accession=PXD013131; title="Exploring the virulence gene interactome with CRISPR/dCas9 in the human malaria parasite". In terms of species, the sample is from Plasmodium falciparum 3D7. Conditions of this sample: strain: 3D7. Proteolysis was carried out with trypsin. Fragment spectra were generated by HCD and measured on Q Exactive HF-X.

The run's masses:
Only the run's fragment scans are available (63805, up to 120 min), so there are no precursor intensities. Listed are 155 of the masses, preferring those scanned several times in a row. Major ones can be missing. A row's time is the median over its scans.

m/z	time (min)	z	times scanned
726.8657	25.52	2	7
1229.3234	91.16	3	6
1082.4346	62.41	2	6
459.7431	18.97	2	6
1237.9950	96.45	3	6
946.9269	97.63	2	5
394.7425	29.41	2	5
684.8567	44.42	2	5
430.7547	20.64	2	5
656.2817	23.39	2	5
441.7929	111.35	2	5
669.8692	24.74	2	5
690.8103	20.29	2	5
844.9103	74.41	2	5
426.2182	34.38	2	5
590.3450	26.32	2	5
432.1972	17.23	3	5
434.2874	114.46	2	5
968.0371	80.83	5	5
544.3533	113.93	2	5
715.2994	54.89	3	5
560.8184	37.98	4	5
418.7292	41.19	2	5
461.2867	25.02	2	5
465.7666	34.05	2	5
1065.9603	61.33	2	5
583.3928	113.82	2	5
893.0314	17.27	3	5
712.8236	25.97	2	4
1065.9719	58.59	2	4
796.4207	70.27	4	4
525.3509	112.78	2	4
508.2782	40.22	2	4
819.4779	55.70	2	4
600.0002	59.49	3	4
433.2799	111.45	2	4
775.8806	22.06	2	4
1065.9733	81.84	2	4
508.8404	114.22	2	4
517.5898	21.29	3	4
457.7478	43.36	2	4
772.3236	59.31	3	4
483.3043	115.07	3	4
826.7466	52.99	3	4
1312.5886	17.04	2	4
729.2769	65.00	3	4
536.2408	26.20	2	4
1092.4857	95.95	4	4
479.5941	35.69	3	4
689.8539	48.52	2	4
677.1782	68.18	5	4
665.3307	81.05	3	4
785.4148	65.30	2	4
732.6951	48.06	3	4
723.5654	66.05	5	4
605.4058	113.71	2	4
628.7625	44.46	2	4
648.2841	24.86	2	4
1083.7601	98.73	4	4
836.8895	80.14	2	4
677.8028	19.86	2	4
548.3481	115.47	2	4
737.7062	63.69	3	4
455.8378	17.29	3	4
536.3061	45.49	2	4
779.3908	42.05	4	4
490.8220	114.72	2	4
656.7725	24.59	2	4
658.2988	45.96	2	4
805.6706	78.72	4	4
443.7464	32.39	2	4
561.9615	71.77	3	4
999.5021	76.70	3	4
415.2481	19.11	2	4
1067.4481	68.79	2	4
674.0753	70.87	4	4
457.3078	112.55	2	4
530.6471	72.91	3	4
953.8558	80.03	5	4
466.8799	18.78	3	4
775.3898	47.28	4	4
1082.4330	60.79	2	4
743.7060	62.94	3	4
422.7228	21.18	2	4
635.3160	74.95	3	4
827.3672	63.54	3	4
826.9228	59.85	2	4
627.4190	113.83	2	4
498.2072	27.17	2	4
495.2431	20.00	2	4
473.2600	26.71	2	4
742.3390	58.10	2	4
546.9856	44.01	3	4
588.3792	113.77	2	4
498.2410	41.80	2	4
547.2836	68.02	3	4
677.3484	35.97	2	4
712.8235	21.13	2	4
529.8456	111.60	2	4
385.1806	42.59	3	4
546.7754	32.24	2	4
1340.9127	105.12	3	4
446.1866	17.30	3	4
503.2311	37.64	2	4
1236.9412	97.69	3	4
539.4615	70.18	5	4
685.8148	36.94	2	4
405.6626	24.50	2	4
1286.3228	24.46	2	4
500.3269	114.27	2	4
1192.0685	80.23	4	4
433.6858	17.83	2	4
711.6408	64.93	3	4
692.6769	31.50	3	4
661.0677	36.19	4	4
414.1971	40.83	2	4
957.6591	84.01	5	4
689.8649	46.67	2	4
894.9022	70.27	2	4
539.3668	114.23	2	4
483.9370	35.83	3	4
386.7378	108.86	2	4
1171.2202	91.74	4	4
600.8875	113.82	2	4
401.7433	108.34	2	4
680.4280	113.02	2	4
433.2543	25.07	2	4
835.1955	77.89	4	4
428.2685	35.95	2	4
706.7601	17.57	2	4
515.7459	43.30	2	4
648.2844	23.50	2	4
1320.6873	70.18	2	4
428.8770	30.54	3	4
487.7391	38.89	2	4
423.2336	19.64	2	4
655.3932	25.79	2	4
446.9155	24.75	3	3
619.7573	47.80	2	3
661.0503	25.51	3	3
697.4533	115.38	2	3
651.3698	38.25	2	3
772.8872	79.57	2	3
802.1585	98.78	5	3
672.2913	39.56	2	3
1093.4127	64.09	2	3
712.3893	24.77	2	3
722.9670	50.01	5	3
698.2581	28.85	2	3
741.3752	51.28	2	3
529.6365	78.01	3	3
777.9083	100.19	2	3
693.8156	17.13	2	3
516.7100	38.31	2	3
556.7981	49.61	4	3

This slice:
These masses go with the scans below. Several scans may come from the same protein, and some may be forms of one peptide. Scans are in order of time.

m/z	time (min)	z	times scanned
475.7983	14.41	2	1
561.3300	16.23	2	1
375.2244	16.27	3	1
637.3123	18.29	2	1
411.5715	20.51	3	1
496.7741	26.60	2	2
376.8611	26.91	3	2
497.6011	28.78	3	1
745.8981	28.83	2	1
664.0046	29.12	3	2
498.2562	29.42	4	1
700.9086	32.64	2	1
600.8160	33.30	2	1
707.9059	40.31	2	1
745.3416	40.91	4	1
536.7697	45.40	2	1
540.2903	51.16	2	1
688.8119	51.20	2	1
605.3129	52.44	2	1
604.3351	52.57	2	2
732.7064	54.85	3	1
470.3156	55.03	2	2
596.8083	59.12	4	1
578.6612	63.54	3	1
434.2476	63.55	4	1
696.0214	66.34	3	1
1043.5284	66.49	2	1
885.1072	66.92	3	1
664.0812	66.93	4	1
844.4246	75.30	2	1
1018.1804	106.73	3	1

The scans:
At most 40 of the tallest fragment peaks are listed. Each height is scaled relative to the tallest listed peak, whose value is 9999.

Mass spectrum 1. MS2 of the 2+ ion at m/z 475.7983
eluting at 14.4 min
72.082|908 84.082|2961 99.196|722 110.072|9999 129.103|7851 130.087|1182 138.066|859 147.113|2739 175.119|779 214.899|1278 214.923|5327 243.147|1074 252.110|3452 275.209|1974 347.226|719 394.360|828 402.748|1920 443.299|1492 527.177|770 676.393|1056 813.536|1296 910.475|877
Proposed sequence: HNKKPAKK (prob. 0.99)
From: Peroxiredoxin (PF3D7_1027300, Q8IJD0)
Explained peaks:
147.113	y1+
275.209	y2+
443.299	y4+
813.536	y7+
252.110	b2+
676.393	b6+
402.748	b7++
129.103	y1-H2O+
130.087	y1-NH3+
243.147	int. NK
84.082	imm K-NH3
110.072	imm H

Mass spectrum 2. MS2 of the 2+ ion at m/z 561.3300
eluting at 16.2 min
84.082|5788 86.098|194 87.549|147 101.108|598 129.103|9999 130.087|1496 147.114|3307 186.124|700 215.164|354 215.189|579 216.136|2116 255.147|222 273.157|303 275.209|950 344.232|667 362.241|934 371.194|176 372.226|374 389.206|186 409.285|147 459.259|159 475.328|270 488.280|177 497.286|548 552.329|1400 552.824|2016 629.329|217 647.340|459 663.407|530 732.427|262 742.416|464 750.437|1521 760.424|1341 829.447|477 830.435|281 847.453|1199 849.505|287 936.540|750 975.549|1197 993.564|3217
Proposed sequence: KGSVSSTISKK (prob. 0.99)
From: Peroxiredoxin (PF3D7_1027300, Q8IJD0)
Explained peaks:
147.114	y1+
275.209	y2+
362.241	y3+
475.328	y4+
663.407	y6+
750.437	y7+
849.505	y8+
936.540	y9+
993.564	y10+
497.286	y10++
186.124	b2+
273.157	b3+
372.226	b4+
459.259	b5+
647.340	b7+
760.424	b8+
847.453	b9+
975.549	b10+
488.280	b10++
129.103	y1-H2O+
130.087	y1-NH3+
344.232	y3-H2O+
732.427	y7-H2O+
255.147	b3-H2O+
629.329	b7-H2O+
742.416	b8-H2O+
829.447	b9-H2O+
830.435	b9-NH3+
101.108	a1+
552.329	precursor-H2O++
552.824	precursor-NH3++
216.136	int. SK
389.206	int. SSTI
84.082	imm K-NH3
86.098	imm L/I

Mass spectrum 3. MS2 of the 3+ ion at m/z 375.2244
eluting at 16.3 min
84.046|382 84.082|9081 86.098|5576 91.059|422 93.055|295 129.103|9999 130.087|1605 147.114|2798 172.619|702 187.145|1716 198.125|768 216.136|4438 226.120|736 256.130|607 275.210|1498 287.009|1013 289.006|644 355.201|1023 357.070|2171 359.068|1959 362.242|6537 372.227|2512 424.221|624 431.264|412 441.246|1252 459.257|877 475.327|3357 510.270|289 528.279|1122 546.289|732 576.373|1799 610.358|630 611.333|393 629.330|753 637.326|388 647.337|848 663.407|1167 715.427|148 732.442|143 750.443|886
Proposed sequence: KGSVSSTISKK picked at isotope +2 (prob. 0.98)
From: Peroxiredoxin (PF3D7_1027300, Q8IJD0)
Explained peaks:
147.114	y1+
275.210	y2+
362.242	y3+
475.327	y4+
576.373	y5+
663.407	y6+
750.443	y7+
372.227	b4+
459.257	b5+
546.289	b6+
647.337	b7+
129.103	y1-H2O+
130.087	y1-NH3+
172.619	y3-H2O++
256.130	b3-NH3+
355.201	b4-NH3+
441.246	b5-H2O+
528.279	b6-H2O+
629.330	b7-H2O+
431.264	a5+
198.125	int. SK-H2O
216.136	int. SK
84.082	imm K-NH3
86.098	imm L/I

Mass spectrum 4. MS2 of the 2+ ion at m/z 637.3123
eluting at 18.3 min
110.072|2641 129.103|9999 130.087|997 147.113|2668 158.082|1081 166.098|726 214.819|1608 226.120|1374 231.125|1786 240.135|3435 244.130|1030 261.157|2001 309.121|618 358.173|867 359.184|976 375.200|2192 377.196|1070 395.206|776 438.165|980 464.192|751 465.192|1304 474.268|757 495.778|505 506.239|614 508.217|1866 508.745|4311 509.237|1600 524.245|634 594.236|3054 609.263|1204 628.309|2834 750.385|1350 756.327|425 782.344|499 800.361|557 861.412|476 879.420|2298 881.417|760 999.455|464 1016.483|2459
Proposed sequence: EKHEEFVNNK (prob. 0.99)
From: Peroxiredoxin (PF3D7_1027300, Q8IJD0)
Explained peaks:
147.113	y1+
261.157	y2+
375.200	y3+
474.268	y4+
750.385	y6+
879.420	y7+
1016.483	y8+
508.745	y8++
395.206	b3+
524.245	b4+
800.361	b6+
129.103	y1-H2O+
130.087	y1-NH3+
244.130	y2-NH3+
358.173	y3-NH3+
861.412	y7-H2O+
999.455	y8-NH3+
240.135	b2-H2O+
377.196	b3-H2O+
506.239	b4-H2O+
782.344	b6-H2O+
881.417	b7-H2O+
628.309	precursor-H2O++
110.072	imm H

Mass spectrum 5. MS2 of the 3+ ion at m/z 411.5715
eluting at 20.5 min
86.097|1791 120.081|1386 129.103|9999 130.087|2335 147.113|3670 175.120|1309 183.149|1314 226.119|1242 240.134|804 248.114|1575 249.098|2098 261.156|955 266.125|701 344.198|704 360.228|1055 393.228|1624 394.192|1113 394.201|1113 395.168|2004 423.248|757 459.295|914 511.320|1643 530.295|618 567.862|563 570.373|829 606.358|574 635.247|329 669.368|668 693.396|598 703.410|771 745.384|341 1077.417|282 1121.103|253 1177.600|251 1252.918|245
Proposed sequence: KGSEKPFVVNK (prob. 0.98)
From: Uncharacterized protein (PF3D7_0108300, Q8I259)
Explained peaks:
147.113	y1+
261.156	y2+
360.228	y3+
459.295	y4+
606.358	y5+
703.410	y6+
530.295	b5+
129.103	y1-H2O+
130.087	y1-NH3+
344.198	int. PFV
120.081	imm F

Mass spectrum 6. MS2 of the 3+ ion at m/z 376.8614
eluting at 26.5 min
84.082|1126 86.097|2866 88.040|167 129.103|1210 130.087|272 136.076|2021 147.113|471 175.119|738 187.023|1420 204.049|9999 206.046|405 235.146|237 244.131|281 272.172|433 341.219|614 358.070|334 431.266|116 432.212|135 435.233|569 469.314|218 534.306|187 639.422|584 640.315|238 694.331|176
Proposed sequence: KDSTYVYPR (prob. 0.99)
From: Uncharacterized protein (PF3D7_0108300, Q8I259)
Explained peaks:
175.119	y1+
272.172	y2+
435.233	y3+
534.306	y4+
244.131	b2+
432.212	b4+
694.331	b6+
84.082	imm K-NH3
88.040	imm D
136.076	imm Y

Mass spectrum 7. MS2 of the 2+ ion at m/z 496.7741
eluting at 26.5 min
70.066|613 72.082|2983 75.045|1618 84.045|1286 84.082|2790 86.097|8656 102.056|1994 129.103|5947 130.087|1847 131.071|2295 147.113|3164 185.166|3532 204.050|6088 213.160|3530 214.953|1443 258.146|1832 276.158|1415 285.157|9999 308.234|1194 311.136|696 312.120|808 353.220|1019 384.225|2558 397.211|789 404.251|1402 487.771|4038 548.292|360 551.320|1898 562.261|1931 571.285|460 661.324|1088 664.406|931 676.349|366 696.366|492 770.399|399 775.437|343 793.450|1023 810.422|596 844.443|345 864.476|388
Proposed sequence: QAELFKEK (prob. 0.99)
From: Peroxiredoxin (PF3D7_1027300, Q8IJD0)
Explained peaks:
147.113	y1+
276.158	y2+
404.251	y3+
551.320	y4+
664.406	y5+
793.450	y6+
864.476	y7+
129.103	y1-H2O+
130.087	y1-NH3+
258.146	y2-H2O+
775.437	y6-H2O+
311.136	b3-H2O+
312.120	b3-NH3+
571.285	b5-H2O+
487.771	precursor-H2O++
84.045	imm E-H2O
84.082	imm K-NH3
86.097	imm L/I
102.056	imm E

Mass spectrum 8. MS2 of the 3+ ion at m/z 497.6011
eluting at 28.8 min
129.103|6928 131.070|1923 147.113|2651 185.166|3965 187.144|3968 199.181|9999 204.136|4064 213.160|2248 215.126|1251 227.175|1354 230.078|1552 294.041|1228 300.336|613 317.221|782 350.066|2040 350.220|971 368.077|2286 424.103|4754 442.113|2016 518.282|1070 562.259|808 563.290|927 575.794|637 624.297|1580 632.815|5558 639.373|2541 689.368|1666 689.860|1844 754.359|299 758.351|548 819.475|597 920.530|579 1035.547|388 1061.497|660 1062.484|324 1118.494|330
Proposed sequence: LINDDTKKDMLGK (prob. 0.99)
From: Merozoite surface protein 1 (MSP1, Q8I0U8)
Explained peaks:
147.113	y1+
204.136	y2+
317.221	y3+
563.290	y5+
819.475	y7+
920.530	y8+
1035.547	y9+
518.282	y9++
575.794	y10++
632.815	y11++
689.368	y12++
227.175	b2+
129.103	y1-H2O+
624.297	y11-NH3++
199.181	a2+
230.078	int. ND

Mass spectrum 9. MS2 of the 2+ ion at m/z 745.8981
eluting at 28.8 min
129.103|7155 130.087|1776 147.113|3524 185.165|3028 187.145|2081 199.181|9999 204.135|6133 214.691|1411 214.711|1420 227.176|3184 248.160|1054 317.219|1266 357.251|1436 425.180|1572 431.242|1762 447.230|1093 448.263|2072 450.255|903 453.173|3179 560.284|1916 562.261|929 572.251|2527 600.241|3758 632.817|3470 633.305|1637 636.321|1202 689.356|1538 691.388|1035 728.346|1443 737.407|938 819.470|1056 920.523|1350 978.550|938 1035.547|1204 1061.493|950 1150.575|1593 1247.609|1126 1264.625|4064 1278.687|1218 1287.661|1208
Same neutral mass as scan 8, in a different charge state and at about the same time. Recurring here: scan 8's y1+, y2+, y3+, y7+, y8+, y9+, y11++ and y12++.
Proposed sequence: LINDDTKKDMLGK (prob. 0.99)
From: Merozoite surface protein 1 (MSP1, Q8I0U8)
Explained peaks:
147.113	y1+
204.135	y2+
317.219	y3+
448.263	y4+
691.388	y6+
819.470	y7+
920.523	y8+
1035.547	y9+
1150.575	y10+
1264.625	y11+
632.817	y11++
689.356	y12++
227.176	b2+
1287.661	b11+
129.103	y1-H2O+
130.087	y1-NH3+
1247.609	y11-NH3+
199.181	a2+

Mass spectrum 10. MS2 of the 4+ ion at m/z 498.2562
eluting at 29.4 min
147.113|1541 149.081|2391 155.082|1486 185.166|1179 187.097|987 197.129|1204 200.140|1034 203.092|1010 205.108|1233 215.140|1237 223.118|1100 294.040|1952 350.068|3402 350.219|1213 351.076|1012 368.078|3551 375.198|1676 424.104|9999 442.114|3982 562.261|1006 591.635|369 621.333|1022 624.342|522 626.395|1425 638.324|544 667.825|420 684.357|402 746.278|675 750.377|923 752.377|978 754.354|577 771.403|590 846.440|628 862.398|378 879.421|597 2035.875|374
Against scan 4, this peptide measures about 716.39 Da heavier. Shared peaks include scan 4's y1+, y3+, y6+ and y7+.
Proposed sequence: QAELFKEKHEEFVNNK (prob. 0.90)
From: Peroxiredoxin (PF3D7_1027300, Q8IJD0)
Explained peaks:
147.113	y1+
375.198	y3+
621.333	y5+
750.377	y6+
879.421	y7+
846.440	b7+
862.398	y7-NH3+

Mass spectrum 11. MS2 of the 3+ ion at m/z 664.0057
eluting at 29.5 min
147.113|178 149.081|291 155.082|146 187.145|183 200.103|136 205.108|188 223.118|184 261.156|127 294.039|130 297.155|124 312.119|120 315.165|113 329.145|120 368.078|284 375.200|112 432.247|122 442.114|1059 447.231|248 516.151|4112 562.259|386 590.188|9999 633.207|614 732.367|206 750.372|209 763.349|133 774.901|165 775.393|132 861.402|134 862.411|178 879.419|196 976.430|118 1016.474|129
The same neutral mass as scan 10, at another charge and at about the same time. The peaks in common include scan 10's y1+, y3+, y6+ and y7+.
Proposed sequence: QAELFKEKHEEFVNNK (prob. 0.90)
From: Peroxiredoxin (PF3D7_1027300, Q8IJD0)
Explained peaks:
147.113	y1+
261.156	y2+
375.200	y3+
750.372	y6+
879.419	y7+
1016.474	y8+
774.901	y12++
200.103	b2+
329.145	b3+
732.367	y6-H2O+
861.402	y7-H2O+
312.119	b3-NH3+

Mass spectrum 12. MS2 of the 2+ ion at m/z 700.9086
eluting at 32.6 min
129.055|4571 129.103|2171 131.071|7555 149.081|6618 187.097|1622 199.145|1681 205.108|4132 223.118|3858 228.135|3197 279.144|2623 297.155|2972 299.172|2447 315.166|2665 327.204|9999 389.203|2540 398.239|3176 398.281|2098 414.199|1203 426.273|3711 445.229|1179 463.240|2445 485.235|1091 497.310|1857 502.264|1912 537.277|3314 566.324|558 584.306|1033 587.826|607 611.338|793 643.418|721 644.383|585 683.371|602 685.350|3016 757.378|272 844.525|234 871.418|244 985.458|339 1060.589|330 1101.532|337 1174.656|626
Proposed sequence: LLNSEQKNTLLK (prob. 0.90)
From: Merozoite surface protein 1 (MSP1, Q8I0U8)
Explained peaks:
844.525	y7+
1060.589	y9+
1174.656	y10+
587.826	y10++
685.350	b6+
129.103	y1-H2O+

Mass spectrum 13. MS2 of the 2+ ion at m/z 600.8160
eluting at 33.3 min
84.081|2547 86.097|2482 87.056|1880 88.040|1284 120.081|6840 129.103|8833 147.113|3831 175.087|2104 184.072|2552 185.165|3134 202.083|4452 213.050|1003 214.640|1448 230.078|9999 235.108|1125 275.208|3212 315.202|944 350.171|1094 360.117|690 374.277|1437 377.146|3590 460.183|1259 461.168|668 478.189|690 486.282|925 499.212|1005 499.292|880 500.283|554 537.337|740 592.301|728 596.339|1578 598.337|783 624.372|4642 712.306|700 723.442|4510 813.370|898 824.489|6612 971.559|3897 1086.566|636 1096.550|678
Proposed sequence: NDFTVSYVKK (prob. 0.99)
From: Peroxiredoxin (PF3D7_1027300, Q8IJD0)
Explained peaks:
147.113	y1+
275.208	y2+
374.277	y3+
537.337	y4+
624.372	y5+
723.442	y6+
824.489	y7+
971.559	y8+
486.282	y8++
230.078	b2+
377.146	b3+
478.189	b4+
129.103	y1-H2O+
213.050	b2-NH3+
360.117	b3-NH3+
460.183	b4-H2O+
461.168	b4-NH3+
87.056	a1+
202.083	a2+
592.301	precursor-NH3++
350.171	int. VSY
84.081	imm K-NH3
88.040	imm D
120.081	imm F

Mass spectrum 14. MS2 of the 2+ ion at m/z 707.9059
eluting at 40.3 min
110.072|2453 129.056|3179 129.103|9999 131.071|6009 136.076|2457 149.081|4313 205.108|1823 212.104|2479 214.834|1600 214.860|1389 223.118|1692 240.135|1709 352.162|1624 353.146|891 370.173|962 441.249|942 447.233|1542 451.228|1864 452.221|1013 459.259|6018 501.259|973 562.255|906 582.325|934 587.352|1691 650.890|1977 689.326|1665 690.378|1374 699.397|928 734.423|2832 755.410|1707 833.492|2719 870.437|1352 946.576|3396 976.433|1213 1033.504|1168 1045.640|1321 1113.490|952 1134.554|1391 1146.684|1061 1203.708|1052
Proposed sequence: NPGTVLVFKPNTK (prob. 0.99)
From: T-complex protein 1 subunit gamma (PF3D7_1229500, Q8I5C4)
Explained peaks:
459.259	y4+
587.352	y5+
734.423	y6+
833.492	y7+
946.576	y8+
1045.640	y9+
1146.684	y10+
1203.708	y11+
650.890	y12++
212.104	b2+
370.173	b4+
582.325	b6+
129.103	y1-H2O+
441.249	y4-H2O+
352.162	b4-H2O+
353.146	b4-NH3+
451.228	b5-H2O+
452.221	b5-NH3+
699.397	precursor-NH3++

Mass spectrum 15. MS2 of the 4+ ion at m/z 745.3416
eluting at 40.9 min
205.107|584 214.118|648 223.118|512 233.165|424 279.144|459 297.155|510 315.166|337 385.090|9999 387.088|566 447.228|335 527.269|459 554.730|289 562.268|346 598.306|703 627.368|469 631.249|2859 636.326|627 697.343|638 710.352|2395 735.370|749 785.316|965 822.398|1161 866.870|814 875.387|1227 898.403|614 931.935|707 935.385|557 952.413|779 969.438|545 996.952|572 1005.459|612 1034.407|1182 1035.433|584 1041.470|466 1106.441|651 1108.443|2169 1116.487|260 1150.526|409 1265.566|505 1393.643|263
Proposed sequence: NVNNNDNLAFLNNQQDDNVSHANHTR (prob. 0.99)
From: Uncharacterized protein (PF3D7_0108300, Q8I259)
Explained peaks:
527.269	y4+
598.306	y5+
735.370	y6+
822.398	y7+
1150.526	y10+
1265.566	y11+
875.387	y15++
931.935	y16++
1005.459	y17++
214.118	b2+
785.316	b7+
898.403	b8+
969.438	b9+
866.870	y15-NH3++
996.952	y17-NH3++
952.413	b9-NH3+

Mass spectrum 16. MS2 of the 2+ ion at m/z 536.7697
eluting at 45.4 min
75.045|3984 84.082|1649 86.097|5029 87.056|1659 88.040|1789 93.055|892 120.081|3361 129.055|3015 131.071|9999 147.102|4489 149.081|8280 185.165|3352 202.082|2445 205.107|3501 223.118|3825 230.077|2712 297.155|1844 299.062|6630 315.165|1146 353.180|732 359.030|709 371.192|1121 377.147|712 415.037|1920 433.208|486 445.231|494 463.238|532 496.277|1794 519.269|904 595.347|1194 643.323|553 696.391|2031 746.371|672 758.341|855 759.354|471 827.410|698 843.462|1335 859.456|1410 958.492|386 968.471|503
Against scan 13, this peptide measures about 128.09 Da lighter. Shared peaks include scan 13's b2+ and b3+. Moved by the same mass: that scan's y5+ to 496.277 (y4+ here), y6+ to 595.347 (y5+ here), y7+ to 696.391 (y6+ here), y8+ to 843.462 (y7+ here).
Proposed sequence: NDFTVSYVK (prob. 0.99)
From: Peroxiredoxin (PF3D7_1027300, Q8IJD0)
Explained peaks:
496.277	y4+
595.347	y5+
696.391	y6+
843.462	y7+
958.492	y8+
230.077	b2+
377.147	b3+
87.056	a1+
202.082	a2+
84.082	imm K-NH3
88.040	imm D
120.081	imm F

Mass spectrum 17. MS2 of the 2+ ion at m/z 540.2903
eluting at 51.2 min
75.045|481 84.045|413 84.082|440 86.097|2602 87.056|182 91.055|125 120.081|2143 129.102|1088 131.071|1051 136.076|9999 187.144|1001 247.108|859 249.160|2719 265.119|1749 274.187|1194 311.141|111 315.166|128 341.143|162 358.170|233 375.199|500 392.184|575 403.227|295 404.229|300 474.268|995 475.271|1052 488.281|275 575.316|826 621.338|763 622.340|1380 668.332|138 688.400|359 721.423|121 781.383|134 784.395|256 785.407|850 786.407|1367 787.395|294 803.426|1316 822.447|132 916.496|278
Proposed sequence: YLDISLNNK (prob. 0.99)
From: Uncharacterized protein (PF3D7_0108300, Q8I259)
Explained peaks:
375.199	y3+
488.281	y4+
575.316	y5+
688.400	y6+
803.426	y7+
392.184	b3+
129.102	y1-H2O+
358.170	y3-NH3+
786.407	y7-NH3+
249.160	a2+
315.166	int. SLN
84.082	imm K-NH3
86.097	imm L/I
87.056	imm N
136.076	imm Y

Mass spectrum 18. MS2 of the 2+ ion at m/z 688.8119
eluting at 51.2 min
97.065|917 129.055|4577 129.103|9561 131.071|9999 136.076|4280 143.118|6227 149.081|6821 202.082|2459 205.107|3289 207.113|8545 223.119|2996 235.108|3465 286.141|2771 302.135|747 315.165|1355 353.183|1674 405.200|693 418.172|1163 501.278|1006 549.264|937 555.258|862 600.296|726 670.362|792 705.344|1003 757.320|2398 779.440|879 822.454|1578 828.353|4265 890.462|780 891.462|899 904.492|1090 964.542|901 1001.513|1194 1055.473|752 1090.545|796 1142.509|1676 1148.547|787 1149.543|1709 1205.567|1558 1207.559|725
Proposed sequence: SFSNIASDMYNK (prob. 0.90)
From: Uncharacterized protein (PF3D7_0108300, Q8I259)
Explained peaks:
555.258	y4+
757.320	y6+
828.353	y7+
1055.473	y9+
1142.509	y10+
235.108	b2+
549.264	b5+
129.103	y1-H2O+
418.172	b4-H2O+
207.113	a2+
315.165	int. SNI
136.076	imm Y

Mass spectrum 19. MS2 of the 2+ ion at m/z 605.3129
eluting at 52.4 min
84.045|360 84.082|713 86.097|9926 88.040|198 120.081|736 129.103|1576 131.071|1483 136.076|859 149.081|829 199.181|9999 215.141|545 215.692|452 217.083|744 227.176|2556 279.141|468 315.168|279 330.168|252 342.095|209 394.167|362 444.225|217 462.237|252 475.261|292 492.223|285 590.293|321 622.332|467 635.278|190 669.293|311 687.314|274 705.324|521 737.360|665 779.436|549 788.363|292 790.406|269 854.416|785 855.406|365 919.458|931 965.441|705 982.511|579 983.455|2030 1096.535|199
Proposed sequence: LIEGKFQDM[Oxidation]L (prob. 0.99)
From: Merozoite surface protein 1 (MSP1, Q8I0U8)
Explained peaks:
279.141	y2+
394.167	y3+
669.293	y5+
854.416	y7+
983.455	y8+
492.223	y8++
1096.535	y9+
227.176	b2+
215.141	y2-CH4SO+
330.168	y3-CH4SO+
919.458	y8-CH4SO+
965.441	y8-H2O+
199.181	a2+
315.168	int. EGK
462.237	int. EGKF
84.045	imm E-H2O
84.082	imm K-NH3
86.097	imm L/I
88.040	imm D
120.081	imm F

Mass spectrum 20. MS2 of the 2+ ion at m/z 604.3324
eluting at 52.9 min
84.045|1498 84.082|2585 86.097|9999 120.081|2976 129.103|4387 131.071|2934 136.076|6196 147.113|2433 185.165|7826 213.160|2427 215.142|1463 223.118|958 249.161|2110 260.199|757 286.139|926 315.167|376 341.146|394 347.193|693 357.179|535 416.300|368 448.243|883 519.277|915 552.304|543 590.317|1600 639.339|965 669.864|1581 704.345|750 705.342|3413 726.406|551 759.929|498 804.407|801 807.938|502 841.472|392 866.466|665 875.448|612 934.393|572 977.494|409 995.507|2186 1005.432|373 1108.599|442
Proposed sequence: VIENLSYELK (prob. 0.99)
From: Glycerol-3-phosphate 1-O-acyltransferase (PF3D7_1212500, Q8I5S7)
Explained peaks:
147.113	y1+
260.199	y2+
552.304	y4+
639.339	y5+
866.466	y7+
995.507	y8+
1108.599	y9+
213.160	b2+
129.103	y1-H2O+
977.494	y8-H2O+
185.165	a2+
315.167	int. NLS
357.179	int. IEN
84.045	imm E-H2O
84.082	imm K-NH3
86.097	imm L/I
136.076	imm Y

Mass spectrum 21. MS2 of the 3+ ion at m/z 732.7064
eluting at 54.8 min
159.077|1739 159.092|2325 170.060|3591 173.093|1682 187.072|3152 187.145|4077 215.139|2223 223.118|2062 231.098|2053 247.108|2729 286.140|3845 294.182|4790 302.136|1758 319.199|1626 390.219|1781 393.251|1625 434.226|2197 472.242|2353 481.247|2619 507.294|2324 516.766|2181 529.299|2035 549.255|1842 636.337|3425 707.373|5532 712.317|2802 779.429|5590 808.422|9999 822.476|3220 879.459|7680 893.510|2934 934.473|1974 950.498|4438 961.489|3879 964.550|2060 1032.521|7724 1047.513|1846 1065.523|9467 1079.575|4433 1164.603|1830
Proposed sequence: TLKGETTTEAVDAATAENVFK (prob. 0.75)
Explained peaks:
294.182	y2+
393.251	y3+
507.294	y4+
636.337	y5+
707.373	y6+
808.422	y7+
879.459	y8+
950.498	y9+
1065.523	y10+
1164.603	y11+
215.139	b2+
529.299	b5+
961.489	b9+
481.247	b9++
1032.521	b10+
516.766	b10++
1047.513	y10-H2O+
472.242	b9-H2O++
187.145	a2+
159.077	int. GE-CO
173.093	int. AT
187.072	int. GE
231.098	int. ET
286.140	int. AVD
302.136	int. TEA

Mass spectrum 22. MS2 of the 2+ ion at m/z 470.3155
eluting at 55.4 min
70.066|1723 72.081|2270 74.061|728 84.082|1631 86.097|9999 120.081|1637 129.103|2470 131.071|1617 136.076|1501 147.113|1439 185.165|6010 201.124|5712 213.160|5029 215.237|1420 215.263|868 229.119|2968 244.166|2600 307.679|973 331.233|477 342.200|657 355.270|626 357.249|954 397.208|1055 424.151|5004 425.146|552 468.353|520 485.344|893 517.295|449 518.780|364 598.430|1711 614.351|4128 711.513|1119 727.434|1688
Proposed sequence: IIDKIIPK (prob. 0.70); IDIKIIPK (prob. 0.20)
From: MATH and LRR domain-containing protein PFE0570w (PFE0570w, Q8I3Z1), if the peptide is right
Explained peaks, taking the likeliest candidate:
147.113	y1+
244.166	y2+
357.249	y3+
598.430	y5+
342.200	b3+
129.103	y1-H2O+
355.270	int. KII
70.066	imm P
84.082	imm K-NH3
86.097	imm L/I
Likely interfering peptide: LVLPGELAK, 2+, precursor 470.30. Ions: b2+ 213.160, y3+ 331.233, y5+ 517.295, y6+ 614.351, y7+ 727.434

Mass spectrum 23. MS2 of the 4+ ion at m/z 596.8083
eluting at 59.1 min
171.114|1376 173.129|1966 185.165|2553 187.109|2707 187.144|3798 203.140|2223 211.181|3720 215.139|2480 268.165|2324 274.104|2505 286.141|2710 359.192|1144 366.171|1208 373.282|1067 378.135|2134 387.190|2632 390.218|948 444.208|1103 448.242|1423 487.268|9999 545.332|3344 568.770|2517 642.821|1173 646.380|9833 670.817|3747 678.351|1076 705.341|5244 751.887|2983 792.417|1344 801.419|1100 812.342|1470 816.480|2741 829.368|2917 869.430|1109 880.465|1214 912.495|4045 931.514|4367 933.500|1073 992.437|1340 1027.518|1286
Proposed sequence: IKHEQEGGQEFGIDGITGDIIK (prob. 0.90)
From: T-complex protein 1 subunit gamma (PF3D7_1229500, Q8I5C4)
Explained peaks:
373.282	y3+
187.144	y3++
545.332	y5+
646.380	y6+
816.480	y8+
931.514	y9+
568.770	b10++
670.817	b12++
801.419	y16-H2O++
274.104	int. TGD
286.141	int. GID
387.190	int. DGIT

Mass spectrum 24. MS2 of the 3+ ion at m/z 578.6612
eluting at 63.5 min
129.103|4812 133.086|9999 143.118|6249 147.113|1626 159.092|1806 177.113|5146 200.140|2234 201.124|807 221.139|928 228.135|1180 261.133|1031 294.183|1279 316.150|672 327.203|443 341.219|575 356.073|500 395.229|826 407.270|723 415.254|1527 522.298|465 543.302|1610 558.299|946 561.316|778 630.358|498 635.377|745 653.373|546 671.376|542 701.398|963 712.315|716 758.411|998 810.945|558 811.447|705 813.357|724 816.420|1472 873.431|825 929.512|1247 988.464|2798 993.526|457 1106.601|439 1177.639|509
Proposed sequence: LSDLKAIDDKIDLFK (prob. 0.99)
From: Merozoite surface protein 1 (MSP1, Q8I0U8)
Explained peaks:
147.113	y1+
294.183	y2+
407.270	y3+
522.298	y4+
635.377	y5+
993.526	y8+
1106.601	y9+
1177.639	y10+
653.373	y11++
810.945	y14++
201.124	b2+
316.150	b3+
129.103	y1-H2O+
701.398	y12-NH3++
758.411	y13-H2O++
811.447	y14++ isotope
Likely interfering peptide: NLIDAGADVLR, 2+, precursor 578.82. Ions: b2+ 228.135, b3+ 341.219, y6+ 630.358, y8+ 816.420, y9+ 929.512

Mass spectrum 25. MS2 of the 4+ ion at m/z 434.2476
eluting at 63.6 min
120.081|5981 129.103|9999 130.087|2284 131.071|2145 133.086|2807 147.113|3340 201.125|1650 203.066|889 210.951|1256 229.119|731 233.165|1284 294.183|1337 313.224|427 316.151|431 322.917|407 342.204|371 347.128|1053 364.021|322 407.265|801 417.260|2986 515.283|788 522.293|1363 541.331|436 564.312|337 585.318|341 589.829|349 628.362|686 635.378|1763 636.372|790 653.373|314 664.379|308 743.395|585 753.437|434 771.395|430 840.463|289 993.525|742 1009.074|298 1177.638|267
Same neutral mass as scan 24, at another charge and at about the same time. Shared peaks include scan 24's y1+, y2+, y3+, y4+, y5+, y8+, y10+ and y11++.
Proposed sequence: LSDLKAIDDKIDLFK (prob. 0.99)
From: Merozoite surface protein 1 (MSP1, Q8I0U8)
Explained peaks:
147.113	y1+
294.183	y2+
407.265	y3+
522.293	y4+
635.378	y5+
993.525	y8+
1177.638	y10+
653.373	y11++
201.125	b2+
316.151	b3+
628.362	b6+
129.103	y1-H2O+
130.087	y1-NH3+
203.066	int. SD
229.119	int. DL
313.224	int. LKA
342.204	int. IDL
120.081	imm F

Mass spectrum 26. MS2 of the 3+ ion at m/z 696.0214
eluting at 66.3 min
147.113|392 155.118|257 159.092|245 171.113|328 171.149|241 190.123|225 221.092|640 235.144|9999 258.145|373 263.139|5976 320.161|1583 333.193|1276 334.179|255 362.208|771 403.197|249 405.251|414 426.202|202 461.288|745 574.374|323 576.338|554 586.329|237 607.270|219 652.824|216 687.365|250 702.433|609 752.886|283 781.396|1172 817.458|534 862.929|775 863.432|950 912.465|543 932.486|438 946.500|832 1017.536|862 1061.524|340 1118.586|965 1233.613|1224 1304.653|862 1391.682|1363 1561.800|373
Proposed sequence: YVVYGLSADTAEDQLKWK (prob. 0.99)
From: Peroxiredoxin (PF3D7_1027300, Q8IJD0)
Explained peaks:
147.113	y1+
333.193	y2+
461.288	y3+
574.374	y4+
702.433	y5+
817.458	y6+
946.500	y7+
1017.536	y8+
1118.586	y9+
1233.613	y10+
1304.653	y11+
652.824	y11++
1391.682	y12+
752.886	y13++
1561.800	y14+
781.396	y14++
862.929	y15++
912.465	y16++
263.139	b2+
362.208	b3+
235.144	a2+
171.113	int. GL
221.092	int. YG
258.145	int. GLS
320.161	int. VYG
334.179	int. YGL
159.092	imm W
863.432	y15++ isotope

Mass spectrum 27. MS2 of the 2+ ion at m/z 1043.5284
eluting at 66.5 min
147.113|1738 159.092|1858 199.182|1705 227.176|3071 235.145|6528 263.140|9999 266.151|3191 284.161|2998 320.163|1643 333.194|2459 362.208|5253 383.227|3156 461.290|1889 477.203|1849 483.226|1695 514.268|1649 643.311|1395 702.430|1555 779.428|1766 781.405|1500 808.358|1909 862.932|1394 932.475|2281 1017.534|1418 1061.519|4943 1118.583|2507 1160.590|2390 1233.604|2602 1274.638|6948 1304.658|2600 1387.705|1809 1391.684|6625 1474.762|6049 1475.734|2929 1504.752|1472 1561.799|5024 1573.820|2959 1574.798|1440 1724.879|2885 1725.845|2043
The same neutral mass as scan 26, at another charge and at about the same time. Recurring here: that scan's y8+, y9+, y10+, y11+, y12+, y14+, y14++ and y15++.
Proposed sequence: YVVYGLSADTAEDQLKWK (prob. 0.99)
From: Peroxiredoxin (PF3D7_1027300, Q8IJD0)
Explained peaks:
147.113	y1+
333.194	y2+
461.290	y3+
702.430	y5+
1017.534	y8+
1118.583	y9+
1233.604	y10+
1304.658	y11+
1391.684	y12+
1504.752	y13+
1561.799	y14+
781.405	y14++
1724.879	y15+
862.932	y15++
263.140	b2+
362.208	b3+
235.145	a2+
320.163	int. VYG
159.092	imm W

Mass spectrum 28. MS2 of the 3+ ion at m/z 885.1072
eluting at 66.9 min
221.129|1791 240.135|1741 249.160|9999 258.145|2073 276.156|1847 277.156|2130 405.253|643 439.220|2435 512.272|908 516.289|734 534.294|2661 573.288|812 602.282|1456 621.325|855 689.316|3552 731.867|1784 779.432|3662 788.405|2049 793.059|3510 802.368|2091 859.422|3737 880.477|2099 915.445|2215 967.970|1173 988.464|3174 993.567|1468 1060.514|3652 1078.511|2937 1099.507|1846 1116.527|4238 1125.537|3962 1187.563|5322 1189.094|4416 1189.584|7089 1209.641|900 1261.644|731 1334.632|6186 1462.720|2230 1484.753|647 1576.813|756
Proposed sequence: YIKESVENDIKFAQEGISYYEK (prob. 0.99)
From: Merozoite surface protein 1 (MSP1, Q8I0U8)
Explained peaks:
276.156	y2+
439.220	y3+
602.282	y4+
689.316	y5+
859.422	y7+
988.464	y8+
1116.527	y9+
1187.563	y10+
1334.632	y11+
1462.720	y12+
731.867	y12++
788.405	y13++
1060.514	y18++
1189.094	y20++
793.059	y20+++
277.156	b2+
405.253	b3+
534.294	b4+
621.325	b5+
1078.511	b9+
1189.584	b20++
258.145	y2-H2O+
1099.507	y9-NH3+
516.289	b4-H2O+
249.160	a2+

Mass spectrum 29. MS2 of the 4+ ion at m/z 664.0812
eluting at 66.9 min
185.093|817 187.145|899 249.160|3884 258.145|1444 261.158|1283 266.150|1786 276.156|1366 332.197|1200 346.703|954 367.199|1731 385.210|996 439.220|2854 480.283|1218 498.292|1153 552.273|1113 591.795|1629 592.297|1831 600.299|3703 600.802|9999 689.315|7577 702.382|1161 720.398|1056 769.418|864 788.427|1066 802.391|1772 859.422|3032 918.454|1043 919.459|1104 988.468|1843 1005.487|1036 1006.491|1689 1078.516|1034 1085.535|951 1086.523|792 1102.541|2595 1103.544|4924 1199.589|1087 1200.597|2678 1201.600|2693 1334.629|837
The same neutral mass as scan 28, at another charge and at about the same time. Recurring here: that scan's b9+, y2+, y3+, y5+, y7+, y8+ and y11+.
Proposed sequence: YIKESVENDIKFAQEGISYYEK (prob. 0.90)
From: Merozoite surface protein 1 (MSP1, Q8I0U8)
Explained peaks:
276.156	y2+
439.220	y3+
689.315	y5+
859.422	y7+
988.468	y8+
1334.629	y11+
720.398	b6+
1078.516	b9+
258.145	y2-H2O+
702.382	b6-H2O+
249.160	a2+

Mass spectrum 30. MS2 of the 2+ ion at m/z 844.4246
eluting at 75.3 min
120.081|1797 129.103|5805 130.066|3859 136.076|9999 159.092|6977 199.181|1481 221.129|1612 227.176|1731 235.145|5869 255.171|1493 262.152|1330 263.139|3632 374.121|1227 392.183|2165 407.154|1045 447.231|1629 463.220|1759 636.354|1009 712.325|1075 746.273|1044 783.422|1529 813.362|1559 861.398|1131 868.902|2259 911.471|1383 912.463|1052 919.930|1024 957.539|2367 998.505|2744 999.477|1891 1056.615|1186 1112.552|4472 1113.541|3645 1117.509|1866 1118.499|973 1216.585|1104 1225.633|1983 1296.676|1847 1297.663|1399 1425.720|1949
Proposed sequence: YVEALNSQFNFLSR (prob. 0.99)
From: Uncharacterized protein (PF3D7_0108300, Q8I259)
Explained peaks:
262.152	y2+
636.354	y5+
783.422	y6+
911.471	y7+
998.505	y8+
1112.552	y9+
1225.633	y10+
1296.676	y11+
1425.720	y12+
263.139	b2+
392.183	b3+
463.220	b4+
447.231	y7-H2O++
235.145	a2+
120.081	imm F
136.076	imm Y

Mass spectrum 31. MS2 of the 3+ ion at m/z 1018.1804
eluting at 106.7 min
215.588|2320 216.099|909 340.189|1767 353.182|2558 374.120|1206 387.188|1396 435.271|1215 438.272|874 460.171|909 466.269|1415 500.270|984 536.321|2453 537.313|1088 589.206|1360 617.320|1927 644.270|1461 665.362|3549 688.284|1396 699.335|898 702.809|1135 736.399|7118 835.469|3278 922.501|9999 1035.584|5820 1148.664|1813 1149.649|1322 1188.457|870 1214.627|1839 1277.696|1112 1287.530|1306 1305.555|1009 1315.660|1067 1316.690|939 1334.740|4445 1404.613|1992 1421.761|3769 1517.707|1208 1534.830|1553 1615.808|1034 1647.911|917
Proposed sequence: SQDEEVGDGTTSVVILSGELLSVAETFLR picked at isotope +1 (prob. 0.99)
From: T-complex protein 1 subunit gamma (PF3D7_1229500, Q8I5C4)
Explained peaks:
435.271	y3+
536.321	y4+
665.362	y5+
736.399	y6+
835.469	y7+
922.501	y8+
1035.584	y9+
1148.664	y10+
1277.696	y11+
1334.740	y12+
1421.761	y13+
1534.830	y14+
1647.911	y15+
216.099	b2+
460.171	b4+
589.206	b5+
688.284	b6+
1305.555	b13+
1404.613	b14+
1517.707	b15+
1188.457	b12-H2O+
1287.530	b13-H2O+
374.120	int. DEE
387.188	int. LSGE

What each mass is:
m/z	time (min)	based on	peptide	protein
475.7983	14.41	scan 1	HNKKPAKK	Peroxiredoxin (Q8IJD0)
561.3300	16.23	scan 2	KGSVSSTISKK	Peroxiredoxin (Q8IJD0)
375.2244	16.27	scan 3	KGSVSSTISKK picked at isotope +2	Peroxiredoxin (Q8IJD0)
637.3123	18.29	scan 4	EKHEEFVNNK	Peroxiredoxin (Q8IJD0)
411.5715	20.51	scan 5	KGSEKPFVVNK	Uncharacterized protein (Q8I259)
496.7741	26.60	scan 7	QAELFKEK	Peroxiredoxin (Q8IJD0)
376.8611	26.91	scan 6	KDSTYVYPR	Uncharacterized protein (Q8I259)
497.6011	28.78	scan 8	LINDDTKKDMLGK	MSP1
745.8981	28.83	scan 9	LINDDTKKDMLGK	MSP1
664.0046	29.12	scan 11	QAELFKEKHEEFVNNK	Peroxiredoxin (Q8IJD0)
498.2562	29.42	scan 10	QAELFKEKHEEFVNNK	Peroxiredoxin (Q8IJD0)
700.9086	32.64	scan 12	LLNSEQKNTLLK	MSP1
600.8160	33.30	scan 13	NDFTVSYVKK	Peroxiredoxin (Q8IJD0)
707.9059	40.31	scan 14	NPGTVLVFKPNTK	T-complex protein 1 subunit gamma (Q8I5C4)
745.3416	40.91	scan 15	NVNNNDNLAFLNNQQDDNVSHANHTR	Uncharacterized protein (Q8I259)
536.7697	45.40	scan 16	NDFTVSYVK	Peroxiredoxin (Q8IJD0)
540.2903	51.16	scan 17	YLDISLNNK	Uncharacterized protein (Q8I259)
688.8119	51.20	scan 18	SFSNIASDMYNK	Uncharacterized protein (Q8I259)
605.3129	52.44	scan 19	LIEGKFQDM[Oxidation]L	MSP1
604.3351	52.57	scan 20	VIENLSYELK	Glycerol-3-phosphate 1-O-acyltransferase (Q8I5S7)
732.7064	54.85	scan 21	TLKGETTTEAVDAATAENVFK (uncertain)	-
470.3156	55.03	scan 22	IIDKIIPK (uncertain)	PFE0570w, if the peptide is right
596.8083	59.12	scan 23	IKHEQEGGQEFGIDGITGDIIK	T-complex protein 1 subunit gamma (Q8I5C4)
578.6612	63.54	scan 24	LSDLKAIDDKIDLFK	MSP1
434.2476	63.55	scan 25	LSDLKAIDDKIDLFK	MSP1
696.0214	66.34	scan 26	YVVYGLSADTAEDQLKWK	Peroxiredoxin (Q8IJD0)
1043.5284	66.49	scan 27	YVVYGLSADTAEDQLKWK	Peroxiredoxin (Q8IJD0)
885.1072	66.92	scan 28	YIKESVENDIKFAQEGISYYEK	MSP1
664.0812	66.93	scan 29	YIKESVENDIKFAQEGISYYEK	MSP1
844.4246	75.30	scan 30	YVEALNSQFNFLSR	Uncharacterized protein (Q8I259)
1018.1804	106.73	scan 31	SQDEEVGDGTTSVVILSGELLSVAETFLR picked at isotope +1	T-complex protein 1 subunit gamma (Q8I5C4)

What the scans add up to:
- Scans 1, 2, 3, 4, 7, 10, 11, 13, 16, 26 and 27: 8 peptides of Peroxiredoxin (PF3D7_1027300, Q8IJD0). These scans cover residues 59-92, 131-140, 224-234 and 381-388 of its 393 residues.
- Scans 5, 6, 15, 17, 18 and 30: 6 peptides of Uncharacterized protein (PF3D7_0108300, Q8I259). These scans cover residues 24-32, 146-154, 420-430, 518-529, 1400-1425 and 2167-2180 of its 2221 residues.
- Scans 8, 9, 12, 19, 24, 25, 28 and 29: 5 peptides of Merozoite surface protein 1 (MSP1, Q8I0U8). These scans cover residues 1414-1425, 1429-1450, 1542-1556, 1567-1579 and 1597-1606 of its 1720 residues.
- Scans 14, 23 and 31: 3 peptides of T-complex protein 1 subunit gamma (PF3D7_1229500, Q8I5C4). These scans cover residues 4-16, 87-115 and 470-491 of its 542 residues.